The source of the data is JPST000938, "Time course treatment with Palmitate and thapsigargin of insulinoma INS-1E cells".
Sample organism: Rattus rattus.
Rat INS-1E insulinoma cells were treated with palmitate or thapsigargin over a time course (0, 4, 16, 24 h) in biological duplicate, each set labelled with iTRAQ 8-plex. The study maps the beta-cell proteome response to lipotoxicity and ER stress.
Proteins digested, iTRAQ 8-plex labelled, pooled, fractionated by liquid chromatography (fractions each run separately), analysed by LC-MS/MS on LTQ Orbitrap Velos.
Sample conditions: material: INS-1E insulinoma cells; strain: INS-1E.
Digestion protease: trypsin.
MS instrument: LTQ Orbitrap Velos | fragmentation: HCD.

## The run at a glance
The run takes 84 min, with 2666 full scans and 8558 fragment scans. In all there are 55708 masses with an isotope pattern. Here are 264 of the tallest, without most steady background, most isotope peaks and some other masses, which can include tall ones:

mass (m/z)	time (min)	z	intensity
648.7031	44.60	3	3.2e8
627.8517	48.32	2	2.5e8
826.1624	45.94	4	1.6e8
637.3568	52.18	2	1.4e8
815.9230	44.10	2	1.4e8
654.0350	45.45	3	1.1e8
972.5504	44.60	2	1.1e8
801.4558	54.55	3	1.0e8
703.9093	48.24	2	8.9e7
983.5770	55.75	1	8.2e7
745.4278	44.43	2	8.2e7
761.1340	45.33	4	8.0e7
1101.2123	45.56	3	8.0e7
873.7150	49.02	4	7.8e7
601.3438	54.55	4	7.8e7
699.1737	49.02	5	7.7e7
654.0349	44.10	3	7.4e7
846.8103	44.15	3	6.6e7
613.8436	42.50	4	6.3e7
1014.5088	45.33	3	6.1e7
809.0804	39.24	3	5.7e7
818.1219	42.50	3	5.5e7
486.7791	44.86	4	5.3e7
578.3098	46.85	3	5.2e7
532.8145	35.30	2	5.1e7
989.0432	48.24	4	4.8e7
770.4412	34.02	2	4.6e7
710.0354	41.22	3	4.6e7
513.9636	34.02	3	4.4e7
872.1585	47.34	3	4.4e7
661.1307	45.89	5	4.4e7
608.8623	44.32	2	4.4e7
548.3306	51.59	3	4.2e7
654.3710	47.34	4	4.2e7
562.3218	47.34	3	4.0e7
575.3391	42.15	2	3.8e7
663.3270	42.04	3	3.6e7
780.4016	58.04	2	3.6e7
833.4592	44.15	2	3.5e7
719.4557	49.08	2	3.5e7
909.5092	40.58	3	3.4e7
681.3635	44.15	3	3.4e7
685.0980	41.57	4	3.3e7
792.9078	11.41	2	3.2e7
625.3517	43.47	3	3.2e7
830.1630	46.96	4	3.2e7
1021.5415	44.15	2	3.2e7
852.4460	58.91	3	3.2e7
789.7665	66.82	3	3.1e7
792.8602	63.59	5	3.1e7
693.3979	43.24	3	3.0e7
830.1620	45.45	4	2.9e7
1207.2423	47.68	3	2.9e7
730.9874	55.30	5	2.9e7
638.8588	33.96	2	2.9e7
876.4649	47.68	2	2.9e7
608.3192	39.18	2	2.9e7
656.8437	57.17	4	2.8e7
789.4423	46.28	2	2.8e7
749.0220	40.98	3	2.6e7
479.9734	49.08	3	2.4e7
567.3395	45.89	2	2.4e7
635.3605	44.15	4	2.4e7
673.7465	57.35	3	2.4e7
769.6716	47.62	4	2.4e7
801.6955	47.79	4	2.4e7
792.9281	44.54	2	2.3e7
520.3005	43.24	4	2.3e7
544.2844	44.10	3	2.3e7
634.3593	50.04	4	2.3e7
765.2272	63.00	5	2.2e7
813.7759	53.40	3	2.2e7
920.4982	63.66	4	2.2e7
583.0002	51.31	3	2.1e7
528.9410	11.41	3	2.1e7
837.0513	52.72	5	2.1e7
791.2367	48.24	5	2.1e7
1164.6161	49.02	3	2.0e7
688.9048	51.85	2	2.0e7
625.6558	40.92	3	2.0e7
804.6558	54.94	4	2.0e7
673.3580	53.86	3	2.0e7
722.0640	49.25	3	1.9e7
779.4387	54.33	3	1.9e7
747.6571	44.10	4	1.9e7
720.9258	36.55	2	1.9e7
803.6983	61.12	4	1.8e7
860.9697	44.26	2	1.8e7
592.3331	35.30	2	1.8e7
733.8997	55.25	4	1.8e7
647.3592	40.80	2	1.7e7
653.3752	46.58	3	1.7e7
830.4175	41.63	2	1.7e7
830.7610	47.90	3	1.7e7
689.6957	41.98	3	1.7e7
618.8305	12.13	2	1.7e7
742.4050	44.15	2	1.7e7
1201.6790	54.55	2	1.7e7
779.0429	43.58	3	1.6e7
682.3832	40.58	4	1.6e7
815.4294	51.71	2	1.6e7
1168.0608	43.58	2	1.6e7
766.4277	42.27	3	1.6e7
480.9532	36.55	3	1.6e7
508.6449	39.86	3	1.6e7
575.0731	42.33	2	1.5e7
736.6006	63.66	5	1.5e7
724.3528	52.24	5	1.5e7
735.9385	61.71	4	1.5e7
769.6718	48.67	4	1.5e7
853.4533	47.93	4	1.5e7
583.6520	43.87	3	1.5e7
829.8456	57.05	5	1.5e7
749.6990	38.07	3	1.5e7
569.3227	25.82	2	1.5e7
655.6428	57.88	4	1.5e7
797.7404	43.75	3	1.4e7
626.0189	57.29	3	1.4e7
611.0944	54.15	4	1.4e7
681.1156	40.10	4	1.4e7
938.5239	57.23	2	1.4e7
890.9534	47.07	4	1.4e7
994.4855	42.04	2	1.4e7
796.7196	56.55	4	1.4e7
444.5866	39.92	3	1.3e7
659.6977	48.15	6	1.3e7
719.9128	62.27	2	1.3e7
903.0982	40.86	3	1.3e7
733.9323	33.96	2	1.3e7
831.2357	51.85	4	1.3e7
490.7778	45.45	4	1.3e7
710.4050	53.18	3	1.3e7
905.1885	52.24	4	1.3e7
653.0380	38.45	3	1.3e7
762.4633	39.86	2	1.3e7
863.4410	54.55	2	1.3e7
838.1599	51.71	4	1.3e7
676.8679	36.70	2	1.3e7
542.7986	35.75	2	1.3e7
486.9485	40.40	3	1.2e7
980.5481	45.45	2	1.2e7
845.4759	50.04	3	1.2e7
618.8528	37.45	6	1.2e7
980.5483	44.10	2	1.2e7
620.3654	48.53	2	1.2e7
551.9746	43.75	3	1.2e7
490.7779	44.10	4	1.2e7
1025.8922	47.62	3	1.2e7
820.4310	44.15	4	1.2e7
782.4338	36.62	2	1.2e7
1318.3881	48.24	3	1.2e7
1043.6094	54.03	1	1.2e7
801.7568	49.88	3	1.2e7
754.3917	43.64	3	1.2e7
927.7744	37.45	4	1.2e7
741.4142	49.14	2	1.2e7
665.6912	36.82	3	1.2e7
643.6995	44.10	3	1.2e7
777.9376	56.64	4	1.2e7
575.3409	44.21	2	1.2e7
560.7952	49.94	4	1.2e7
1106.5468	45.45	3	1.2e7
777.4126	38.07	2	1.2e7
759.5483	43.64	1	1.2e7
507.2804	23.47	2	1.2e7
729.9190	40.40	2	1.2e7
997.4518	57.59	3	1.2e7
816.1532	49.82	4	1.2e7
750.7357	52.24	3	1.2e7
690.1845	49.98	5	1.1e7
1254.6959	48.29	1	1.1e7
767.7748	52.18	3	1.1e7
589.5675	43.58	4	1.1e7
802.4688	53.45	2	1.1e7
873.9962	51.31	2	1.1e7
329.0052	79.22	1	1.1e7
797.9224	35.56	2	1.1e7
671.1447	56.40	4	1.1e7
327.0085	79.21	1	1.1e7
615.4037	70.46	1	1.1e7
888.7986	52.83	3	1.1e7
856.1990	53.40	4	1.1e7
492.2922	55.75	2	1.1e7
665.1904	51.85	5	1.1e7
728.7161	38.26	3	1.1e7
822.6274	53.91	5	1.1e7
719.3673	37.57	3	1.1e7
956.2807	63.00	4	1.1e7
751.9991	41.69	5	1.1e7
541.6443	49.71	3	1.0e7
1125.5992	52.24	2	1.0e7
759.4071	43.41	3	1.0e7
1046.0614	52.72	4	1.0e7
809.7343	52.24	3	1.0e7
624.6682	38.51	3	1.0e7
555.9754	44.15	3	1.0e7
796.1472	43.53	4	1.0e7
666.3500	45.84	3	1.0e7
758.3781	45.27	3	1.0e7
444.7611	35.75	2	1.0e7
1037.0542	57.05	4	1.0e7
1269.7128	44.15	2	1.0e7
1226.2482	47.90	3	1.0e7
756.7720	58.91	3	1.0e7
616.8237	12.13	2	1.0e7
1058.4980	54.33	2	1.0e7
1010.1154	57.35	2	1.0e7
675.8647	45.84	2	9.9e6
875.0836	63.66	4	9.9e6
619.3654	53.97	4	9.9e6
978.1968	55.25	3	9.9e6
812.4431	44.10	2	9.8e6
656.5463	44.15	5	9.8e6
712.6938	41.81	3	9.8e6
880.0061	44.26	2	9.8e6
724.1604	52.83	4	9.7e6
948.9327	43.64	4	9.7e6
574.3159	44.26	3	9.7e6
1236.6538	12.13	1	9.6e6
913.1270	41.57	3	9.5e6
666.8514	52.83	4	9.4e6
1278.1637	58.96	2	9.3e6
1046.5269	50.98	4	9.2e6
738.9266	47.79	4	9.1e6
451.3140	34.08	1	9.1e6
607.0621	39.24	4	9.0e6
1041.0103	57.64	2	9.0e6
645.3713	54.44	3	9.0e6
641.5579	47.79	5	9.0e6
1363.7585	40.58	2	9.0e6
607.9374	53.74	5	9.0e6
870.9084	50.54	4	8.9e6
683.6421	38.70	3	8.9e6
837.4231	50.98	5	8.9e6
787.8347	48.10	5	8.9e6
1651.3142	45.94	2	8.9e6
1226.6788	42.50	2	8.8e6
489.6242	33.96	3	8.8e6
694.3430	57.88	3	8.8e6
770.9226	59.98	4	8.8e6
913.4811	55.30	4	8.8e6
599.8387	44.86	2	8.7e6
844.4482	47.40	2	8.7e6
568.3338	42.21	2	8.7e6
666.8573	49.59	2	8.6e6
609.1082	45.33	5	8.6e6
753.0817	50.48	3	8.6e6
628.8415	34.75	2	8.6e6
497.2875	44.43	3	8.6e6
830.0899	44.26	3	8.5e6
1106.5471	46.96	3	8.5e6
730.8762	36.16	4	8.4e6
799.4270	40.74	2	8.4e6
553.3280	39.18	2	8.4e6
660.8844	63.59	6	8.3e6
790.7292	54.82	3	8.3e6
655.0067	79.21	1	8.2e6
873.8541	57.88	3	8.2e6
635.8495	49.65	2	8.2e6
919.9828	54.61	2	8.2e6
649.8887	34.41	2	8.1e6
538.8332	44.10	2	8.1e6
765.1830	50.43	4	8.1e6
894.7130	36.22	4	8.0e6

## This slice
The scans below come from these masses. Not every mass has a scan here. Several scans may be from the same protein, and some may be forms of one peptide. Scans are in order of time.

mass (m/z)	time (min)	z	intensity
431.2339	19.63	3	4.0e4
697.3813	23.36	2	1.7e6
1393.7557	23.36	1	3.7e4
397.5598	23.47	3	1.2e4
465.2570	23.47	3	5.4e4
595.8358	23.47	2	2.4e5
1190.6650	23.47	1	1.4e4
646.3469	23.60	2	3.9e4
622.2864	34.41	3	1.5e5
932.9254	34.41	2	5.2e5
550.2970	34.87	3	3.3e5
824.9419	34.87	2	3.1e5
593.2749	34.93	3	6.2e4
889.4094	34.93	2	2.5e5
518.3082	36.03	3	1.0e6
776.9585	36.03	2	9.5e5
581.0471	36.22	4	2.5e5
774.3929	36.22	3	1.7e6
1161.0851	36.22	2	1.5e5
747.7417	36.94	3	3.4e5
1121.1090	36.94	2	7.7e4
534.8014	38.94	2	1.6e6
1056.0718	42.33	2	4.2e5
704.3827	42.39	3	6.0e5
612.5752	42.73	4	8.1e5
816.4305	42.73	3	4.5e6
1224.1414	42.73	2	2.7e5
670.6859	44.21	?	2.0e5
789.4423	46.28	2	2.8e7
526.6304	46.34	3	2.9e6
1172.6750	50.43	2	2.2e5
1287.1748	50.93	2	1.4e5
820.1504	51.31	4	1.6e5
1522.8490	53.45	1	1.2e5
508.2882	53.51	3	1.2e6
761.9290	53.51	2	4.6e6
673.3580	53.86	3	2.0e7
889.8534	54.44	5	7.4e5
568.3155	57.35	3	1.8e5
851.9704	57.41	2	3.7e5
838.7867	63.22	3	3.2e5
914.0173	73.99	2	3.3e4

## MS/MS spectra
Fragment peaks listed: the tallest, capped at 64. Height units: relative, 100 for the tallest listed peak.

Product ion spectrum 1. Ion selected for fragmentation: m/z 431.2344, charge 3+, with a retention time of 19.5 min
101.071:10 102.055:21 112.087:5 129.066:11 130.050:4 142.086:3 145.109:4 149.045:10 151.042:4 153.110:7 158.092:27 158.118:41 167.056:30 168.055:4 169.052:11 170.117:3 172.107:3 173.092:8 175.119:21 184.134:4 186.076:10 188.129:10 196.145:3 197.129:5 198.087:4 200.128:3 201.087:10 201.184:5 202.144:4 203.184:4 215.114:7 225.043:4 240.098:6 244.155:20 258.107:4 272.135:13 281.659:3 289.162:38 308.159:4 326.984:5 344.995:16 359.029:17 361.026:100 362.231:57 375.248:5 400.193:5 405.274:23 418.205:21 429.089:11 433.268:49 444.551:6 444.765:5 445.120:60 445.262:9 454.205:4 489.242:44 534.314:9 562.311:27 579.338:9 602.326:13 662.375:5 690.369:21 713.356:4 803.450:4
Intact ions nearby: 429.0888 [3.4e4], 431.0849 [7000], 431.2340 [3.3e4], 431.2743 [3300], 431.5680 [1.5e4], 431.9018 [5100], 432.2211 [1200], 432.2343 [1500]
Peak identities:
175.12	y1
289.16	y3
418.21	y4
489.24	y5
602.33	y6
362.23	b1
433.27	b2
562.31	b3
690.37	b4
803.45	b5
158.09	y1-NH3
215.11	y2-NH3
272.14	y3-NH3
400.19	y4-H2O
201.09	y4-NH3 2+
713.36	y7-NH3
405.27	a2
534.31	a3
662.38	a4
240.10	internal-EQ-H2O
258.11	internal-EQ
101.07	immonium Q
102.06	immonium E
112.09	immonium R-NH3
Suggested sequence: (itraq8)-GAEQLAEGGR (very strong)

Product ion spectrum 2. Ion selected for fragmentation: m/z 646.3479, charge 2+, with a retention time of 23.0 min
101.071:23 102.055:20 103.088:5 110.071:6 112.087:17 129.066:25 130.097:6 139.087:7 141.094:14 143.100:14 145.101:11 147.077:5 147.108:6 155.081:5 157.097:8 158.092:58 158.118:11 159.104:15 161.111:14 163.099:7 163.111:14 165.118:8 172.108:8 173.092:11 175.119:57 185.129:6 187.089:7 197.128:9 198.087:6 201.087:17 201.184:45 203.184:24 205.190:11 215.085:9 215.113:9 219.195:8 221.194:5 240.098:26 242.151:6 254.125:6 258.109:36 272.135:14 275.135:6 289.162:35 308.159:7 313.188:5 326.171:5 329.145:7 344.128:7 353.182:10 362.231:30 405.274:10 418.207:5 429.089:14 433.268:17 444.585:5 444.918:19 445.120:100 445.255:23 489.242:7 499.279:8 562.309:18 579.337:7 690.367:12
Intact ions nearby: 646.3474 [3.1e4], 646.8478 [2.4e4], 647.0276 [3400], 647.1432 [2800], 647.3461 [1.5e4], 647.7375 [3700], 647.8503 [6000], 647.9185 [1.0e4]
The same neutral mass as scan 1, at another charge, but 4 min later. The peaks in common include scan 1's b1, b2, b3, b4, y1, y3, y4 and y5.
Peak identities:
175.12	y1
289.16	y3
418.21	y4
489.24	y5
362.23	b1
433.27	b2
562.31	b3
690.37	b4
158.09	y1-NH3
215.11	y2-NH3
272.14	y3-NH3
405.27	a2
240.10	internal-AEG-H2O
258.11	internal-AEG
313.19	internal-QLA
329.15	internal-AEQ
101.07	immonium Q
102.06	immonium E
112.09	immonium R-NH3
Suggested sequence: (itraq8)-GAEQLAEGGR (very strong)

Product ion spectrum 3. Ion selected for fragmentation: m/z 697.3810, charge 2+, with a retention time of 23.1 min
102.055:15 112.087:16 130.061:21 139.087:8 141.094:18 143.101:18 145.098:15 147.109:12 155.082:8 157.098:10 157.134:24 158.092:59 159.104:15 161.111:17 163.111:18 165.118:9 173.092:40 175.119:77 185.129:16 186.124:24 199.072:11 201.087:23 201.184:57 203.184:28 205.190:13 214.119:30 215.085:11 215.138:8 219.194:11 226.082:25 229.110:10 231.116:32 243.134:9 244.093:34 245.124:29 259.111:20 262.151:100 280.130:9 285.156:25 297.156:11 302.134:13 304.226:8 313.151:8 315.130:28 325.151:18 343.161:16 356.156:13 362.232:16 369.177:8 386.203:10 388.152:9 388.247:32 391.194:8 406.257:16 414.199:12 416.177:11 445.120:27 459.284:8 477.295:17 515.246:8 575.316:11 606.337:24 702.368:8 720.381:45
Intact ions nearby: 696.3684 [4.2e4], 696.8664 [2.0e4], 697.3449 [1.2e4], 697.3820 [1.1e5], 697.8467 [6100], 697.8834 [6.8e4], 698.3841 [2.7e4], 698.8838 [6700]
Peak identities:
175.12	y1
262.15	y2
391.19	y3
575.32	y5
406.26	b1
477.30	b2
606.34	b3
720.38	b4
158.09	y1-NH3
245.12	y2-NH3
386.20	y7-NH3 2+
459.28	b2-H2O
702.37	b4-H2O
285.16	internal-NVA
315.13	internal-AEN
325.15	internal-ENV-H2O
343.16	internal-ENV
414.20	internal-AENV
102.06	immonium E
112.09	immonium R-NH3
Suggested sequence: (itraq8)-TAENVAIESR (very strong)

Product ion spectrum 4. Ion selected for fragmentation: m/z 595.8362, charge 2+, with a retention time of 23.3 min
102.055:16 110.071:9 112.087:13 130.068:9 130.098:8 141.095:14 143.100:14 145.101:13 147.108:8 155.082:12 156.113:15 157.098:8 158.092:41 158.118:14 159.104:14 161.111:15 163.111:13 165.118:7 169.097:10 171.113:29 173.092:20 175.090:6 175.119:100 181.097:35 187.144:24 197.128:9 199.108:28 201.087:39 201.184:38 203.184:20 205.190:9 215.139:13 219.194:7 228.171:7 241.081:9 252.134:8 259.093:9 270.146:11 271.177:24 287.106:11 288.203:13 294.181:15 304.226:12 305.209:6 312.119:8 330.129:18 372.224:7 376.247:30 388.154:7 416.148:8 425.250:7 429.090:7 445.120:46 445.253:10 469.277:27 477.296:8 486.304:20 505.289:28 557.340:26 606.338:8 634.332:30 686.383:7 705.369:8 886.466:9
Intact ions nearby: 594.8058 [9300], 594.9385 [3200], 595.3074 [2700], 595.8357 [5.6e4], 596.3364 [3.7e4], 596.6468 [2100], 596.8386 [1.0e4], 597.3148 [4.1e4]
Peak identities:
175.12	y1
288.20	y2
486.30	y4
557.34	y5
686.38	y6
376.25	b1
505.29	b2
634.33	b3
705.37	b4
158.09	y1-NH3
271.18	y2-NH3
372.22	y3-NH3
469.28	y4-NH3
477.30	a2
606.34	a3
252.13	internal-APT-H2O
270.15	internal-APT
312.12	internal-EEA-H2O
330.13	internal-EEA
102.06	immonium E
112.09	immonium R-NH3
305.21	whole tag
Suggested sequence: (itraq8)-AEEAPTLR (very strong)

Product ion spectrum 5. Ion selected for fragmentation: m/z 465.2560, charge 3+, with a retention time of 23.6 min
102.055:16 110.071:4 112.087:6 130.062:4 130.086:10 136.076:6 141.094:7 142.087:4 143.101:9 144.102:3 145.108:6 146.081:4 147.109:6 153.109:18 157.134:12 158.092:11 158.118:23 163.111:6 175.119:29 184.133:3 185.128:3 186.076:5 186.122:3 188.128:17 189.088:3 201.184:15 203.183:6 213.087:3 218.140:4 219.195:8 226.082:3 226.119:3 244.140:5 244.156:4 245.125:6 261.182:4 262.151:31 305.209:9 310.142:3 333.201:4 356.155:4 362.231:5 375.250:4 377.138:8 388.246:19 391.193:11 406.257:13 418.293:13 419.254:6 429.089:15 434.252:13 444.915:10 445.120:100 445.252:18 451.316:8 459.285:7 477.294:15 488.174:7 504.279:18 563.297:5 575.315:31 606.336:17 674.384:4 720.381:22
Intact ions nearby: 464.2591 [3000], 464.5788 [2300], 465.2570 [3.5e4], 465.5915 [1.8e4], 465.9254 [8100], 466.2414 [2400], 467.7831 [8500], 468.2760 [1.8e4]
The same neutral mass as scan 3, in a different charge state and at about the same time. Shared peaks include that scan's b1, b2, b3, b4, y1, y2, y3 and y5.
Peak identities:
175.12	y1
262.15	y2
391.19	y3
504.28	y4
575.32	y5
674.38	y6
406.26	b1
477.29	b2
606.34	b3
720.38	b4
158.09	y1-NH3
244.14	y2-H2O
245.13	y2-NH3
459.29	b2-H2O
102.06	immonium E
112.09	immonium R-NH3
305.21	whole tag
Suggested sequence: (itraq8)-TAENVAIESR (very strong)

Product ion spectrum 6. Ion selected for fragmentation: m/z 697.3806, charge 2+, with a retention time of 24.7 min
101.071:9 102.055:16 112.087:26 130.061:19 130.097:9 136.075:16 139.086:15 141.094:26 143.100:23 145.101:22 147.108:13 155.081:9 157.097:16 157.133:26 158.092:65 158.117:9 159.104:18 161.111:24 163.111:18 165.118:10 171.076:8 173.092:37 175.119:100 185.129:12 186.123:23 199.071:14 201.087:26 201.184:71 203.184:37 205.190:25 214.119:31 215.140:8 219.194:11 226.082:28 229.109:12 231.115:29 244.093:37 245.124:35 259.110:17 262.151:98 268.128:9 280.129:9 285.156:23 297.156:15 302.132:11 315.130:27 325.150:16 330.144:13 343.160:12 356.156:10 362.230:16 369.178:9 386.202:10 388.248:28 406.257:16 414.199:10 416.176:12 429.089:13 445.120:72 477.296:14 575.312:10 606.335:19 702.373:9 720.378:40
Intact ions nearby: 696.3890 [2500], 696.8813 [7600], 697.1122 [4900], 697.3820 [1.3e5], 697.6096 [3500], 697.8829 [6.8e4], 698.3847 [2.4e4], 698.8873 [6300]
The same neutral mass as scan 5, at another charge. Shared peaks include that scan's b1, b2, b3, b4, y1, y2 and y5.
Peak identities:
175.12	y1
262.15	y2
575.31	y5
406.26	b1
477.30	b2
606.34	b3
720.38	b4
158.09	y1-NH3
245.12	y2-NH3
386.20	y7-NH3 2+
702.37	b4-H2O
285.16	internal-NVA
315.13	internal-AEN
325.15	internal-ENV-H2O
343.16	internal-ENV
414.20	internal-AENV
102.06	immonium E
112.09	immonium R-NH3
Suggested sequence: (itraq8)-TAENVAIESR (very strong)

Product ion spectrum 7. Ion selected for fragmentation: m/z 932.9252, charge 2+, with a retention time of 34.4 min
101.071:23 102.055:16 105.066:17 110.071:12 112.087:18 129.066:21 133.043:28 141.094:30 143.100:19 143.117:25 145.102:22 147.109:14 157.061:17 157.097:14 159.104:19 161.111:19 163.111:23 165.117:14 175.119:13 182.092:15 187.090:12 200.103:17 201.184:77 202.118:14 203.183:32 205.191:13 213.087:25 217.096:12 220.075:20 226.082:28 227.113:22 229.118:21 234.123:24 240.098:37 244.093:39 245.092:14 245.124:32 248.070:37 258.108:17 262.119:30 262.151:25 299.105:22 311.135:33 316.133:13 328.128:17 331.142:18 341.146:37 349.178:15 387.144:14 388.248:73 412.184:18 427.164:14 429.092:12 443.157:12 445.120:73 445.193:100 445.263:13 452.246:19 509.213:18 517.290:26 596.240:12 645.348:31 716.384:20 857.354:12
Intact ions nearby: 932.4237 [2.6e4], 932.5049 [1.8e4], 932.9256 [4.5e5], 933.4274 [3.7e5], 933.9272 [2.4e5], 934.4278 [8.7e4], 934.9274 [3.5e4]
Peak identities:
262.15	y2
349.18	y3
509.21	y4
596.24	y5
857.35	y7
452.25	b1
245.12	y2-NH3
517.29	b2-CH4SO
645.35	b3-CH4SO
716.38	b4-CH4SO
101.07	immonium Q
102.06	immonium E
112.09	immonium R-NH3
133.04	immonium C(cam)
Suggested sequence: (itraq8)-M(ox)EQAVENFSC(cam)SRS (strong)

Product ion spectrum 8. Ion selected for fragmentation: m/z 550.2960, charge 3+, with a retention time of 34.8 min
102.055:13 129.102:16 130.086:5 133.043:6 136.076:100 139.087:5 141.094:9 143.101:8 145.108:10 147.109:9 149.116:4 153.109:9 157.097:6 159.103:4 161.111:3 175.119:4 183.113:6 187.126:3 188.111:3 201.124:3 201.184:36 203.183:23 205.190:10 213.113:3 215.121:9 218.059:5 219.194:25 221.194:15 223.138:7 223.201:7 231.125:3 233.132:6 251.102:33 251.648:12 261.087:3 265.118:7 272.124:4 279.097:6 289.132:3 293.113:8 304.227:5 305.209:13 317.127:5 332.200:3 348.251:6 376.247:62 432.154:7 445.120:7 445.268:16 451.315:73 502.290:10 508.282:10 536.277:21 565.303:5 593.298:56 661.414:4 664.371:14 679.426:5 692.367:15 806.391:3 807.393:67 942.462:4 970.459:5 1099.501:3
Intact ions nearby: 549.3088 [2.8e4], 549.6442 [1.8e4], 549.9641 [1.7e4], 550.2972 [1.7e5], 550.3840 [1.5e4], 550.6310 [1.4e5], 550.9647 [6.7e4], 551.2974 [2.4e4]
Peak identities:
451.32	y1
679.43	y3
376.25	b1
536.28	b2
593.30	b3
692.37	b4
807.39	b5
970.46	b6
1099.50	b7
661.41	y3-H2O
348.25	a1
508.28	a2
565.30	a3
664.37	a4
942.46	a6
129.10	internal-GV-CO
157.10	internal-GV
218.06	internal-C(cam)G
251.10	internal-DY-CO
265.12	internal-YE-CO
272.12	internal-GVD
279.10	internal-DY
293.11	internal-YE
317.13	internal-C(cam)GV
432.15	internal-C(cam)GVD
102.06	immonium E
133.04	immonium C(cam)
136.08	immonium Y
305.21	whole tag
Suggested sequence: (itraq8)-AC(cam)GVDYEVK(itraq8) (very strong)

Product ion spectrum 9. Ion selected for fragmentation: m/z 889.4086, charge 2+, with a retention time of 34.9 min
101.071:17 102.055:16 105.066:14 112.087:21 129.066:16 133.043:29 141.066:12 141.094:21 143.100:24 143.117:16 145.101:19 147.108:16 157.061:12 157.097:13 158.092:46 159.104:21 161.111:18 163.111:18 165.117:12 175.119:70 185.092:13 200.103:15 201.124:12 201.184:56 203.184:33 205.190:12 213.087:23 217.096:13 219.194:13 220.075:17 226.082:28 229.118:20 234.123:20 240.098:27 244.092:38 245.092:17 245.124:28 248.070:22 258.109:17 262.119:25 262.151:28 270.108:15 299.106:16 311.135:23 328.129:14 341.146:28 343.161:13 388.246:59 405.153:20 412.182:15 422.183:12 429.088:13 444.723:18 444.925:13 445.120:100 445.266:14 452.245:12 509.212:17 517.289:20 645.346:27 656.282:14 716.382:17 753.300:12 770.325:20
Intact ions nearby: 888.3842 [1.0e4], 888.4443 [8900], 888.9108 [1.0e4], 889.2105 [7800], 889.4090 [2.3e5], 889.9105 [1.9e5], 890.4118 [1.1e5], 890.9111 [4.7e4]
Against scan 7, this peptide measures about 87.03 Da lighter. Recurring here: scan 7's b1. Shifted by that mass: that scan's y2 to 175.12 (y1 here), y3 to 262.15 (y2 here), y4 to 422.18 (y3 here), y5 to 509.21 (y4 here), y7 to 770.33 (y6 here).
Peak identities:
175.12	y1
262.15	y2
422.18	y3
509.21	y4
656.28	y5
770.33	y6
452.25	b1
158.09	y1-NH3
245.12	y2-NH3
405.15	y3-NH3
753.30	y6-NH3
517.29	b2-CH4SO
645.35	b3-CH4SO
716.38	b4-CH4SO
101.07	immonium Q
102.06	immonium E
112.09	immonium R-NH3
133.04	immonium C(cam)
Suggested sequence: (itraq8)-M(ox)EQAVENFSC(cam)SR (very strong)

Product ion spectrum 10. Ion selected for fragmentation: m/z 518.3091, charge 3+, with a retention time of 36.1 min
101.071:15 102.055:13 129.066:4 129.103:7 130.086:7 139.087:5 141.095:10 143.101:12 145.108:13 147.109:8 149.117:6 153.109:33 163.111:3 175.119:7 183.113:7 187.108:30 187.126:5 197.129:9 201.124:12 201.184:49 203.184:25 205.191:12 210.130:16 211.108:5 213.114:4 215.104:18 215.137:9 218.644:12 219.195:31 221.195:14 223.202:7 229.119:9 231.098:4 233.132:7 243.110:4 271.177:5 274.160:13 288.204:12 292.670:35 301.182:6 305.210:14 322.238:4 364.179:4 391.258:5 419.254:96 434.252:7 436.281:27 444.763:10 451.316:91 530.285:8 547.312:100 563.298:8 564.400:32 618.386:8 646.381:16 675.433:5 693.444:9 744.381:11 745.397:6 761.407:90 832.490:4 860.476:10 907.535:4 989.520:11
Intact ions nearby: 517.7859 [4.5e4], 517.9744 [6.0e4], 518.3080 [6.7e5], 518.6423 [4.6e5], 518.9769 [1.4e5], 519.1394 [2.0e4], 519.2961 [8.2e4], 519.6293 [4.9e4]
Peak identities:
451.32	y1
564.40	y2
693.44	y3
907.54	y5
419.25	b1
547.31	b2
646.38	b3
761.41	b4
860.48	b5
989.52	b6
675.43	y3-H2O
530.29	b2-NH3
744.38	b4-NH3
391.26	a1
618.39	a3
832.49	a5
187.11	internal-VD-CO
201.12	internal-VE-CO
211.11	internal-VE-H2O
215.10	internal-VD
229.12	internal-VE
101.07	immonium Q
102.06	immonium E
305.21	whole tag
745.40	b4-NH3 iso1
Suggested sequence: (itraq8)-NQVDVEIK(itraq8) (very strong)

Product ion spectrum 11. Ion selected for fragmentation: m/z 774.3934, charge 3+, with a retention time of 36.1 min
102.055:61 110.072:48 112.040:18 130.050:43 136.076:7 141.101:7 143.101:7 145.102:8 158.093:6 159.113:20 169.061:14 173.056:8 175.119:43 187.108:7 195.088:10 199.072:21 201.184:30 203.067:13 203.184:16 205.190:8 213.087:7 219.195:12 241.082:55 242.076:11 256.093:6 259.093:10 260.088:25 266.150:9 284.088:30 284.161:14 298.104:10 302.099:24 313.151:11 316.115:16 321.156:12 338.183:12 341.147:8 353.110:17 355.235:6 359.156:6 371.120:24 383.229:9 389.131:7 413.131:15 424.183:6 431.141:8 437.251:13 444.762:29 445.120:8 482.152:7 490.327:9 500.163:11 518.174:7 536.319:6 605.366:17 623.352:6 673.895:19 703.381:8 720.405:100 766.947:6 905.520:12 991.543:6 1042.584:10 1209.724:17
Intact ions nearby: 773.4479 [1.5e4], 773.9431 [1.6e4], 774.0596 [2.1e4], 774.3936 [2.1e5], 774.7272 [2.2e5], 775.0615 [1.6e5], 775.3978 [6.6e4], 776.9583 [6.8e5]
Peak identities:
175.12	y1
338.18	y2
437.25	y3
536.32	y4
623.35	y5
720.41	y6
1209.72	y8
605.37	y8 2+
673.90	y9 2+
766.95	y11 2+
130.05	b1
259.09	b2
316.12	b3
431.14	b4
518.17	b5
158.09	y1-NH3
321.16	y2-NH3
703.38	y6-NH3
241.08	b2-H2O
298.10	b3-H2O
413.13	b4-H2O
500.16	b5-H2O
102.06	a1
159.11	internal-SV-CO
173.06	internal-GD
187.11	internal-SV
195.09	internal-HG
203.07	internal-DS
242.08	internal-GDS-H2O
260.09	internal-GDS
266.15	internal-PSV-H2O
284.09	internal-EGD-H2O
284.16	internal-PSV
302.10	internal-EGD
359.16	internal-GDSV
383.23	internal-PSVV
389.13	internal-EGDS
490.33	internal-GK(itraq8)
110.07	immonium H
136.08	immonium Y
Suggested sequence: (ac)-SEGDSVGDSVHGK(itraq8)PSVVYR (very strong)

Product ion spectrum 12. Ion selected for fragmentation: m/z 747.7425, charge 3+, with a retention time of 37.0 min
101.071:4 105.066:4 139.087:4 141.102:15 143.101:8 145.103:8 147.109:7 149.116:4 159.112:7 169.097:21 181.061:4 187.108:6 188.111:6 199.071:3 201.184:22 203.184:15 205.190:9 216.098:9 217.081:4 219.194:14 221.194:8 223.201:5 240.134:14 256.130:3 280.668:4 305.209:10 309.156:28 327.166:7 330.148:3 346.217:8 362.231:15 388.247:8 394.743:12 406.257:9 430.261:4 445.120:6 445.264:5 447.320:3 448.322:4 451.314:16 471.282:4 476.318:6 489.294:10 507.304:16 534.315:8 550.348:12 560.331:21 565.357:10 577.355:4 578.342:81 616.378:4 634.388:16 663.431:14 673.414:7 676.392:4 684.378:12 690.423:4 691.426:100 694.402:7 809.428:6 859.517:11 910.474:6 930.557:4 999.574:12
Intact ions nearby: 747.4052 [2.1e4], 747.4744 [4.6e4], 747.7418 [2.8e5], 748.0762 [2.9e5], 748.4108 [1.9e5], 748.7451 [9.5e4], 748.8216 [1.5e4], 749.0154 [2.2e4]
Peak identities:
451.31	y1
565.36	y2
694.40	y3
809.43	y4
910.47	y5
406.26	b1
507.30	b2
578.34	b3
691.43	b4
859.52	b6
930.56	b7
676.39	y3-H2O
489.29	b2-H2O
560.33	b3-H2O
673.41	b4-H2O
999.57	b8-H2O
550.35	a3
663.43	a4
141.10	internal-PA-CO
159.11	internal-SV-CO
169.10	internal-PA
187.11	internal-SV
199.07	internal-TD-H2O
216.10	internal-SQ
217.08	internal-TD
240.13	internal-PAA
327.17	internal-PAAS
101.07	immonium Q
305.21	whole tag
Suggested sequence: (itraq8)-TTALPAASVSQTDENK(itraq8) (very strong)

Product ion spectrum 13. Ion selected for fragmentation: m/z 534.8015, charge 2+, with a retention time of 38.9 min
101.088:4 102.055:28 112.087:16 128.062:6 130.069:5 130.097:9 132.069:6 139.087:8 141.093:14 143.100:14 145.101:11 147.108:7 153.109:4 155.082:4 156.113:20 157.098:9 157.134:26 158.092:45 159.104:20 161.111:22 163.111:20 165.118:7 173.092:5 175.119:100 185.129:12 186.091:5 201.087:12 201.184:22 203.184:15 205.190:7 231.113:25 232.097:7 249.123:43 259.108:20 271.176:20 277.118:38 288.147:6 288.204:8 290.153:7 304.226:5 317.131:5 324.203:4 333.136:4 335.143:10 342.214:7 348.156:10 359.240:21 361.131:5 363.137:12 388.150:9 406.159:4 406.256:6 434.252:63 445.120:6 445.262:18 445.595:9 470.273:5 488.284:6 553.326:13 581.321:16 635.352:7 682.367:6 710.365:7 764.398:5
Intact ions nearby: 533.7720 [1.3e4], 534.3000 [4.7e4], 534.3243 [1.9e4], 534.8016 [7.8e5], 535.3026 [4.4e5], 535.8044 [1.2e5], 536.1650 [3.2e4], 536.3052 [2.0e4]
Peak identities: nothing assigned
Suggested sequence: unknown

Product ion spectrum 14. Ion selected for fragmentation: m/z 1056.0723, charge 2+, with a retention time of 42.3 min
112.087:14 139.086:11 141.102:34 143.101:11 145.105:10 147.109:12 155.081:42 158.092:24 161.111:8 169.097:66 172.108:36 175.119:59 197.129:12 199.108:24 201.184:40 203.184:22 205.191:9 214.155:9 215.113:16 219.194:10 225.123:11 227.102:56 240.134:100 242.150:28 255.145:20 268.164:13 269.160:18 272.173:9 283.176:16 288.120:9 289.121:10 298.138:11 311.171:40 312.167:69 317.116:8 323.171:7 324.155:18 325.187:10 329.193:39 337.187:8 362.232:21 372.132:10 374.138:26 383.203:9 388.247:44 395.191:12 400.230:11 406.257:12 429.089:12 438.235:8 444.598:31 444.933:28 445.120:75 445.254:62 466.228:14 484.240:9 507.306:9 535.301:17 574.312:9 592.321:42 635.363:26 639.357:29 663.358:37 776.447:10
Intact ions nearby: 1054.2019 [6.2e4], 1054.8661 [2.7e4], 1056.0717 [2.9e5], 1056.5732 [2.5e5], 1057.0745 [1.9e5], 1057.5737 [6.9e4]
Peak identities:
175.12	y1
329.19	y3
400.23	y4
639.36	y7
406.26	b1
535.30	b2
592.32	b3
663.36	b4
776.45	b5
158.09	y1-NH3
215.11	y2-NH3
312.17	y3-NH3
383.20	y4-NH3
574.31	b3-H2O
507.31	a2
635.36	a4
240.13	internal-AAP
242.15	internal-GAL
298.14	internal-APE
311.17	internal-PAAA
324.16	internal-PEP
395.19	internal-APEP
466.23	internal-PEPAA
112.09	immonium R-NH3
Suggested sequence: (itraq8)-TEGALQISAAPEPAAAPGR (very strong)

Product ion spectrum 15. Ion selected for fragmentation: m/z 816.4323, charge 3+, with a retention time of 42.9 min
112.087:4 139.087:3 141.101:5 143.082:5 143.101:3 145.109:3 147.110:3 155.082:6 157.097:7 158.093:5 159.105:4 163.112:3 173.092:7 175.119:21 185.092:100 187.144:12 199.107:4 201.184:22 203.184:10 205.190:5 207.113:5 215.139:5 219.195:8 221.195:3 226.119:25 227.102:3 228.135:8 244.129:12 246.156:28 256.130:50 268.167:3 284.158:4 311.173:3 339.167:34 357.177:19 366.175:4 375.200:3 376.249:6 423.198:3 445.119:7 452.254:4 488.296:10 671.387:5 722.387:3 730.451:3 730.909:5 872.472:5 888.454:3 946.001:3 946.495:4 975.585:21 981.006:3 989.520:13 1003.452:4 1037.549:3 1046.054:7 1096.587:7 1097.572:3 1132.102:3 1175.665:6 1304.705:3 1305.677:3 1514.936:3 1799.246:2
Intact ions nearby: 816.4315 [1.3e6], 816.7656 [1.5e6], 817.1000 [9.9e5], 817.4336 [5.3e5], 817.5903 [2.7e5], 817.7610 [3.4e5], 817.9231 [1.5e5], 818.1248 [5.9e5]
Peak identities:
175.12	y1
246.16	y2
375.20	y3
975.59	y6
488.30	y6 2+
1175.67	y8
1304.71	y9
730.91	y10 2+
872.47	y13 2+
946.00	y14 2+
989.52	y15 2+
1046.05	y16 2+
1096.59	y17 2+
1132.10	y18 2+
185.09	b2
256.13	b3
357.18	b4
158.09	y1-NH3
981.01	y15-NH3 2+
1037.55	y16-NH3 2+
339.17	b4-H2O
452.25	b5-H2O
157.10	a2
228.14	a3
143.08	internal-AA
155.08	internal-GP
173.09	internal-AT
187.14	internal-TL-CO
199.11	internal-PE-CO
215.14	internal-TL
226.12	internal-AAT-H2O
227.10	internal-PE
244.13	internal-AAT
112.09	immonium R-NH3
946.50	y14 2+ iso1
Suggested sequence: (ac)-AAATLSFGPEREAEPAK(itraq8)EAR (very strong)

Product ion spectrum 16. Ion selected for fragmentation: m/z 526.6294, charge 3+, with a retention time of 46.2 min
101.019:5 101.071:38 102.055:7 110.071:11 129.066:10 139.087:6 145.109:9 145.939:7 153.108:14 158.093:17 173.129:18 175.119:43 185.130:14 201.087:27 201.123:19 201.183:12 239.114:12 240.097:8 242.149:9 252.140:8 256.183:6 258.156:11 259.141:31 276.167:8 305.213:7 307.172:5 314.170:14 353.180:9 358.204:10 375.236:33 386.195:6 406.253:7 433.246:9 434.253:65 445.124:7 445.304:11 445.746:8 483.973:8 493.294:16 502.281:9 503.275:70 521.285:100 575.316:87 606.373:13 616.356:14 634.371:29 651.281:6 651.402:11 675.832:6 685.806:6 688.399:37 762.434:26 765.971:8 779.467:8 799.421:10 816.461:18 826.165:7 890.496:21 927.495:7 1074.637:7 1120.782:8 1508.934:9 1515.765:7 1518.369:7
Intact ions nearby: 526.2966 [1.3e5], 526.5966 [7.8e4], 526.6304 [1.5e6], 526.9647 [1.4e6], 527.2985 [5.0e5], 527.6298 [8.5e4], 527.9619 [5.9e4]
Peak identities:
175.12	y1
276.17	y2
375.24	y3
575.32	y5
688.40	y6
816.46	y7
434.25	b1
521.29	b2
634.37	b3
762.43	b4
890.50	b5
158.09	y1-NH3
258.16	y2-H2O
259.14	y2-NH3
358.20	y3-NH3
799.42	y7-NH3
927.50	y8-NH3
503.28	b2-H2O
616.36	b3-H2O
406.25	a1
493.29	a2
606.37	a3
173.13	internal-SL-CO
185.13	internal-LA
201.09	internal-AE
201.12	internal-SL
242.15	internal-LQ
314.17	internal-LAE
101.07	immonium Q
102.06	immonium E
305.21	whole tag
Suggested sequence: (itraq8)-ESLQQLAEVTR (very strong)

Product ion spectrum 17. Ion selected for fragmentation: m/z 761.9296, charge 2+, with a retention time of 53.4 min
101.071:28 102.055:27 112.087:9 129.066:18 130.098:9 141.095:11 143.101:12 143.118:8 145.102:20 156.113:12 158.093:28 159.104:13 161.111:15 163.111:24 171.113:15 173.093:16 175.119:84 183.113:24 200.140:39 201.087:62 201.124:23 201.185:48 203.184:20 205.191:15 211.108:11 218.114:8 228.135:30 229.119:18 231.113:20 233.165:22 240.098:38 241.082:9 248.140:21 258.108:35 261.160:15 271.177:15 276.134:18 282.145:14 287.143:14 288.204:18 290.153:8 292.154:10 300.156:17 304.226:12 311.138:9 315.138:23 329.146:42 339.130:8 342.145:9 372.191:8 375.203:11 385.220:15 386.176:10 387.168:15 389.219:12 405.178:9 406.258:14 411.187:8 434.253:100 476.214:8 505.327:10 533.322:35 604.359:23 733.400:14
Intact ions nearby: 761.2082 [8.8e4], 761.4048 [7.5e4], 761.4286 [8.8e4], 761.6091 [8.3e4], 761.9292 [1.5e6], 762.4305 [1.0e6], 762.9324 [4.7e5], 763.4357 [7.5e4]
Peak identities:
175.12	y1
288.20	y2
434.25	b1
533.32	b2
604.36	b3
733.40	b4
158.09	y1-NH3
271.18	y2-NH3
385.22	y3-NH3
406.26	a1
505.33	a2
282.15	internal-VAE-H2O
300.16	internal-VAE
311.14	internal-AEQ-H2O
329.15	internal-AEQ
375.20	internal-FLN
387.17	internal-EQF-H2O
389.22	internal-QFL
405.18	internal-EQF
476.21	internal-AEQF
101.07	immonium Q
102.06	immonium E
112.09	immonium R-NH3
Suggested sequence: (itraq8)-EVAEQFLNIR (very strong)

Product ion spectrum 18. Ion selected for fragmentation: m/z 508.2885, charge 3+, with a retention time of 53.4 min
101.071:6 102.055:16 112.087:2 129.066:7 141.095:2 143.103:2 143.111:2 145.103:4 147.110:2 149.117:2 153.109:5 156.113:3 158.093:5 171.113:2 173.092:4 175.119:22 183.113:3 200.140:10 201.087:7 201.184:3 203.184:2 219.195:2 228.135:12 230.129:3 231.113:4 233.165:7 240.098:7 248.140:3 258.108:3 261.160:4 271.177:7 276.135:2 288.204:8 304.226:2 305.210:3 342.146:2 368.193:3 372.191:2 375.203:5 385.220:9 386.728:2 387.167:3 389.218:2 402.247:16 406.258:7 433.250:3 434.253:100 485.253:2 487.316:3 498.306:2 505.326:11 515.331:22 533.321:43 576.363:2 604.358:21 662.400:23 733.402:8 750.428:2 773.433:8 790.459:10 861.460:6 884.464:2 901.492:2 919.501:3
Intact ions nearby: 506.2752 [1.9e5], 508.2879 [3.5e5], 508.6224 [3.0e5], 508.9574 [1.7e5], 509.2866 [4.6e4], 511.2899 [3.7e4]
The same neutral mass as scan 17, in a different charge state and at about the same time. Recurring here: scan 17's b1, b2, b3, b4, y1 and y2.
Peak identities:
175.12	y1
288.20	y2
402.25	y3
515.33	y4
662.40	y5
790.46	y6
919.50	y7
434.25	b1
533.32	b2
604.36	b3
733.40	b4
861.46	b5
158.09	y1-NH3
271.18	y2-NH3
385.22	y3-NH3
498.31	y4-NH3
773.43	y6-NH3
901.49	y7-H2O
406.26	a1
505.33	a2
576.36	a3
171.11	internal-VA
173.09	internal-AE-CO
200.14	internal-LN-CO
201.09	internal-AE
228.14	internal-LN
233.17	internal-FL-CO
240.10	internal-EQ-H2O
248.14	internal-QF-CO
258.11	internal-EQ
261.16	internal-FL
276.14	internal-QF
375.20	internal-FLN
389.22	internal-QFL
101.07	immonium Q
102.06	immonium E
112.09	immonium R-NH3
305.21	whole tag
Suggested sequence: (itraq8)-EVAEQFLNIR (very strong)

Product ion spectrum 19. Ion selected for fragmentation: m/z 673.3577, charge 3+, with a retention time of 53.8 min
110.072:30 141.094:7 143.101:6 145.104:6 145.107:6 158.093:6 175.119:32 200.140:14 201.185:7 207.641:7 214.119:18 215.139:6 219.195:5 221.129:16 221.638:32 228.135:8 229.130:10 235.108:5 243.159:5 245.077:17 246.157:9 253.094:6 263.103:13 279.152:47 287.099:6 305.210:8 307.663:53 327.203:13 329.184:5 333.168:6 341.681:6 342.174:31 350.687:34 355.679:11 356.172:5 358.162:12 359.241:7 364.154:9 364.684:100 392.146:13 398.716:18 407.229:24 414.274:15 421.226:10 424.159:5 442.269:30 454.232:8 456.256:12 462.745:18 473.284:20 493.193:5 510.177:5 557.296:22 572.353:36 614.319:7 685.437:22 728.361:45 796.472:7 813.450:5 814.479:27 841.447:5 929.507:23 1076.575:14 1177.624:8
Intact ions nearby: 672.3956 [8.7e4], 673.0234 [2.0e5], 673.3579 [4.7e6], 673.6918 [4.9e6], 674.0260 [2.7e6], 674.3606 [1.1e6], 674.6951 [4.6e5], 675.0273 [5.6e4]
Peak identities: nothing assigned
Suggested sequence: no confident match

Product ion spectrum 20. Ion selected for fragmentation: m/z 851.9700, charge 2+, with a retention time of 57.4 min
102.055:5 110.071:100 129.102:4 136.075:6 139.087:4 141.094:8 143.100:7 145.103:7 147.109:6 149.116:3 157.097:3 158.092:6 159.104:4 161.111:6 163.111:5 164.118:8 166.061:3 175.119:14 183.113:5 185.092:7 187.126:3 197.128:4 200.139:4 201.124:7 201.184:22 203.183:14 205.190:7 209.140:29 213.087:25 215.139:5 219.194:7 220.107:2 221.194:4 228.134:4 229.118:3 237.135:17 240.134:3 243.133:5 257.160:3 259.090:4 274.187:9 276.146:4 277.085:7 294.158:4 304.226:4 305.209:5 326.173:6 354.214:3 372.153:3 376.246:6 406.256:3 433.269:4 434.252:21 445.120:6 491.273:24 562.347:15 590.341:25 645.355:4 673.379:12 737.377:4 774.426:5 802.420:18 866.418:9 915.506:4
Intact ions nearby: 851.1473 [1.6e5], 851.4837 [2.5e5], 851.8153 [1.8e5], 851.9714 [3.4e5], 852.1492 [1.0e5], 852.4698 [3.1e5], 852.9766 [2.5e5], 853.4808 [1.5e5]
Peak identities:
354.21	y3
434.25	b1
491.27	b2
590.34	b3
737.38	b4
866.42	b5
673.38	b4-CH4SO
802.42	b5-CH4SO
915.51	b6-CH4SO
406.26	a1
562.35	a3
294.16	internal-GVH
102.06	immonium E
110.07	immonium H
305.21	whole tag
Suggested sequence: (itraq8)-EGVM(ox)ELLTGVHVV (very strong)

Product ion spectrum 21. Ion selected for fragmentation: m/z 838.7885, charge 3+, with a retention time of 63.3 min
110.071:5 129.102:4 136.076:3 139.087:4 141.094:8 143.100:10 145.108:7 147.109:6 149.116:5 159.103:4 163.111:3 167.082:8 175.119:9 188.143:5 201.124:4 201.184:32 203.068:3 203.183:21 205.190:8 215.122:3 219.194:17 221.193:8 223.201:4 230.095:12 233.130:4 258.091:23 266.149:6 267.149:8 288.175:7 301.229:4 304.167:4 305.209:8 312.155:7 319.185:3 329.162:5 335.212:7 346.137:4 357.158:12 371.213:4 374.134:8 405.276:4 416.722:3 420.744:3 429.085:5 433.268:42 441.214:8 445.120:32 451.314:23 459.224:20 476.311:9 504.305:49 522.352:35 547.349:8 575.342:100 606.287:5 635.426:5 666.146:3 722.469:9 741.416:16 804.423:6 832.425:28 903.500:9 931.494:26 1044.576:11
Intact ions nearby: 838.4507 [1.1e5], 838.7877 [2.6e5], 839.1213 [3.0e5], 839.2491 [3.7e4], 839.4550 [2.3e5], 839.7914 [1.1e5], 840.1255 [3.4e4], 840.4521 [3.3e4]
Peak identities: nothing assigned
Suggested sequence: unidentified

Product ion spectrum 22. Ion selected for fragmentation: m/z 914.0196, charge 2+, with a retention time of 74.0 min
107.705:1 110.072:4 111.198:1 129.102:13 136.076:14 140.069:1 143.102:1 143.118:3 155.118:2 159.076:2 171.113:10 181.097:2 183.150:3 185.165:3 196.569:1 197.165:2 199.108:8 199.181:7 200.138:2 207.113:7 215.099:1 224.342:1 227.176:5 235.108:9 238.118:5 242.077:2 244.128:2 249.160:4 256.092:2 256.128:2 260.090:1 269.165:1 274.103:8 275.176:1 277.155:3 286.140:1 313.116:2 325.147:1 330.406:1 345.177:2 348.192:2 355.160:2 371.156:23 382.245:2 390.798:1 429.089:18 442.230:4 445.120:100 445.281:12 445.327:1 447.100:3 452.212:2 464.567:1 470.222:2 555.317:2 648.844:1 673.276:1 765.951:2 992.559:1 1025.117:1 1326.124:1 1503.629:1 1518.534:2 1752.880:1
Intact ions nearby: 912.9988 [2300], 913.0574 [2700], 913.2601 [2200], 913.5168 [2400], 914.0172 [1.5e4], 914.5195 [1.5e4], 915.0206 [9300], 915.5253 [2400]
Peak identities: nothing assigned
Suggested sequence: not identified

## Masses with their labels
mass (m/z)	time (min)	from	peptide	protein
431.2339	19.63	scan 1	(itraq8)-GAEQLAEGGR	Nsun2
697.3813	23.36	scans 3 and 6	(itraq8)-TAENVAIESR	Shank2
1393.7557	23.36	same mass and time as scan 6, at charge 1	(itraq8)-TAENVAIESR	Shank2
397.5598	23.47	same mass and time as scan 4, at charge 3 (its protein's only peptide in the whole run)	(itraq8)-AEEAPTLR	Pdia2 (rests on one peptide)
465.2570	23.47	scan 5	(itraq8)-TAENVAIESR	Shank2
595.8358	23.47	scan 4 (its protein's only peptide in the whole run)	(itraq8)-AEEAPTLR	Pdia2 (rests on one peptide)
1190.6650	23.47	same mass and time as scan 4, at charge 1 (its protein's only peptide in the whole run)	(itraq8)-AEEAPTLR	Pdia2 (rests on one peptide)
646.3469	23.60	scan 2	(itraq8)-GAEQLAEGGR	Nsun2
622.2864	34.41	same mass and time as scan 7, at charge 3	(itraq8)-M(ox)EQAVENFSC(cam)SRS	Atad2
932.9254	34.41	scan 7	(itraq8)-M(ox)EQAVENFSC(cam)SRS	Atad2
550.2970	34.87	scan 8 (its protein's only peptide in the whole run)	(itraq8)-AC(cam)GVDYEVK(itraq8)	Arrb1 (rests on one peptide)
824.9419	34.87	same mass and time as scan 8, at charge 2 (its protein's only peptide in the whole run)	(itraq8)-AC(cam)GVDYEVK(itraq8)	Arrb1 (rests on one peptide)
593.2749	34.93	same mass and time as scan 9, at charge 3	(itraq8)-M(ox)EQAVENFSC(cam)SR	Atad2
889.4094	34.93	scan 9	(itraq8)-M(ox)EQAVENFSC(cam)SR	Atad2
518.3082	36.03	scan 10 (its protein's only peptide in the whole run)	(itraq8)-NQVDVEIK(itraq8)	Racgap1 (rests on one peptide)
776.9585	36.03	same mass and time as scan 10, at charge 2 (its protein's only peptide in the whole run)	(itraq8)-NQVDVEIK(itraq8)	Racgap1 (rests on one peptide)
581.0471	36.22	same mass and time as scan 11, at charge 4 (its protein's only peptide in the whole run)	(ac)-SEGDSVGDSVHGK(itraq8)PSVVYR	Rer1 (rests on one peptide)
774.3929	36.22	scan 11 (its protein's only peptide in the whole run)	(ac)-SEGDSVGDSVHGK(itraq8)PSVVYR	Rer1 (rests on one peptide)
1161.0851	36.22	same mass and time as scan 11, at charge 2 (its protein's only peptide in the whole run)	(ac)-SEGDSVGDSVHGK(itraq8)PSVVYR	Rer1 (rests on one peptide)
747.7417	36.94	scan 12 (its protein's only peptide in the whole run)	(itraq8)-TTALPAASVSQTDENK(itraq8)	Washc2 (rests on one peptide)
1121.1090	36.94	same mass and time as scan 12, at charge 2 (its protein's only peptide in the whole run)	(itraq8)-TTALPAASVSQTDENK(itraq8)	Washc2 (rests on one peptide)
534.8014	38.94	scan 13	no label	-
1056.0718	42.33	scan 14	(itraq8)-TEGALQISAAPEPAAAPGR	Shank2
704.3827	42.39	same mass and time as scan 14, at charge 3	(itraq8)-TEGALQISAAPEPAAAPGR	Shank2
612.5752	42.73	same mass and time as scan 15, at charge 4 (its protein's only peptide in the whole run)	(ac)-AAATLSFGPEREAEPAK(itraq8)EAR	Nisch (rests on one peptide)
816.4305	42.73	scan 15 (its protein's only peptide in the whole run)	(ac)-AAATLSFGPEREAEPAK(itraq8)EAR	Nisch (rests on one peptide)
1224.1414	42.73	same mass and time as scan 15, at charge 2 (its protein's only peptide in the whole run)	(ac)-AAATLSFGPEREAEPAK(itraq8)EAR	Nisch (rests on one peptide)
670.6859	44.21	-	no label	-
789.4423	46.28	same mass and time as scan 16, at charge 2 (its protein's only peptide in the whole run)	(itraq8)-ESLQQLAEVTR	Prkcsh (rests on one peptide)
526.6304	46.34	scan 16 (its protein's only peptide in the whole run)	(itraq8)-ESLQQLAEVTR	Prkcsh (rests on one peptide)
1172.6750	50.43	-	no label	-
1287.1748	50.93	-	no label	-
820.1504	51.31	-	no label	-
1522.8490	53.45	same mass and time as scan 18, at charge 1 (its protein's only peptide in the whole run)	(itraq8)-EVAEQFLNIR	Uqcrc2 (rests on one peptide)
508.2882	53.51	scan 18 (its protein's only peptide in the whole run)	(itraq8)-EVAEQFLNIR	Uqcrc2 (rests on one peptide)
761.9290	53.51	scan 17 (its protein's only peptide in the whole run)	(itraq8)-EVAEQFLNIR	Uqcrc2 (rests on one peptide)
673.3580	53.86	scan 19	no label	-
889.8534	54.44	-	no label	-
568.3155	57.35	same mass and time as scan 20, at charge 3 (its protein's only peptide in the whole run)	(itraq8)-EGVM(ox)ELLTGVHVV	Pars2 (rests on one peptide)
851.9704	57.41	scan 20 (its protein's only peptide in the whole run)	(itraq8)-EGVM(ox)ELLTGVHVV	Pars2 (rests on one peptide)
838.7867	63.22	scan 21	no label	-
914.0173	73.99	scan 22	no label	-

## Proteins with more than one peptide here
- Scans 3, 5, 6 and 14: 2 peptides of SH3 and multiple ankyrin repeat domains protein 2 (Shank2, Q9QX74, Rattus norvegicus). These scans cover residues 410-419 and 980-998 of its 1474 residues.
- Scans 7 and 9: 2 peptides of ATPase family AAA domain-containing protein 2 (Atad2, A0A8I5ZNS1, Rattus norvegicus). These scans cover residues 1361-1373 of its 1373 residues.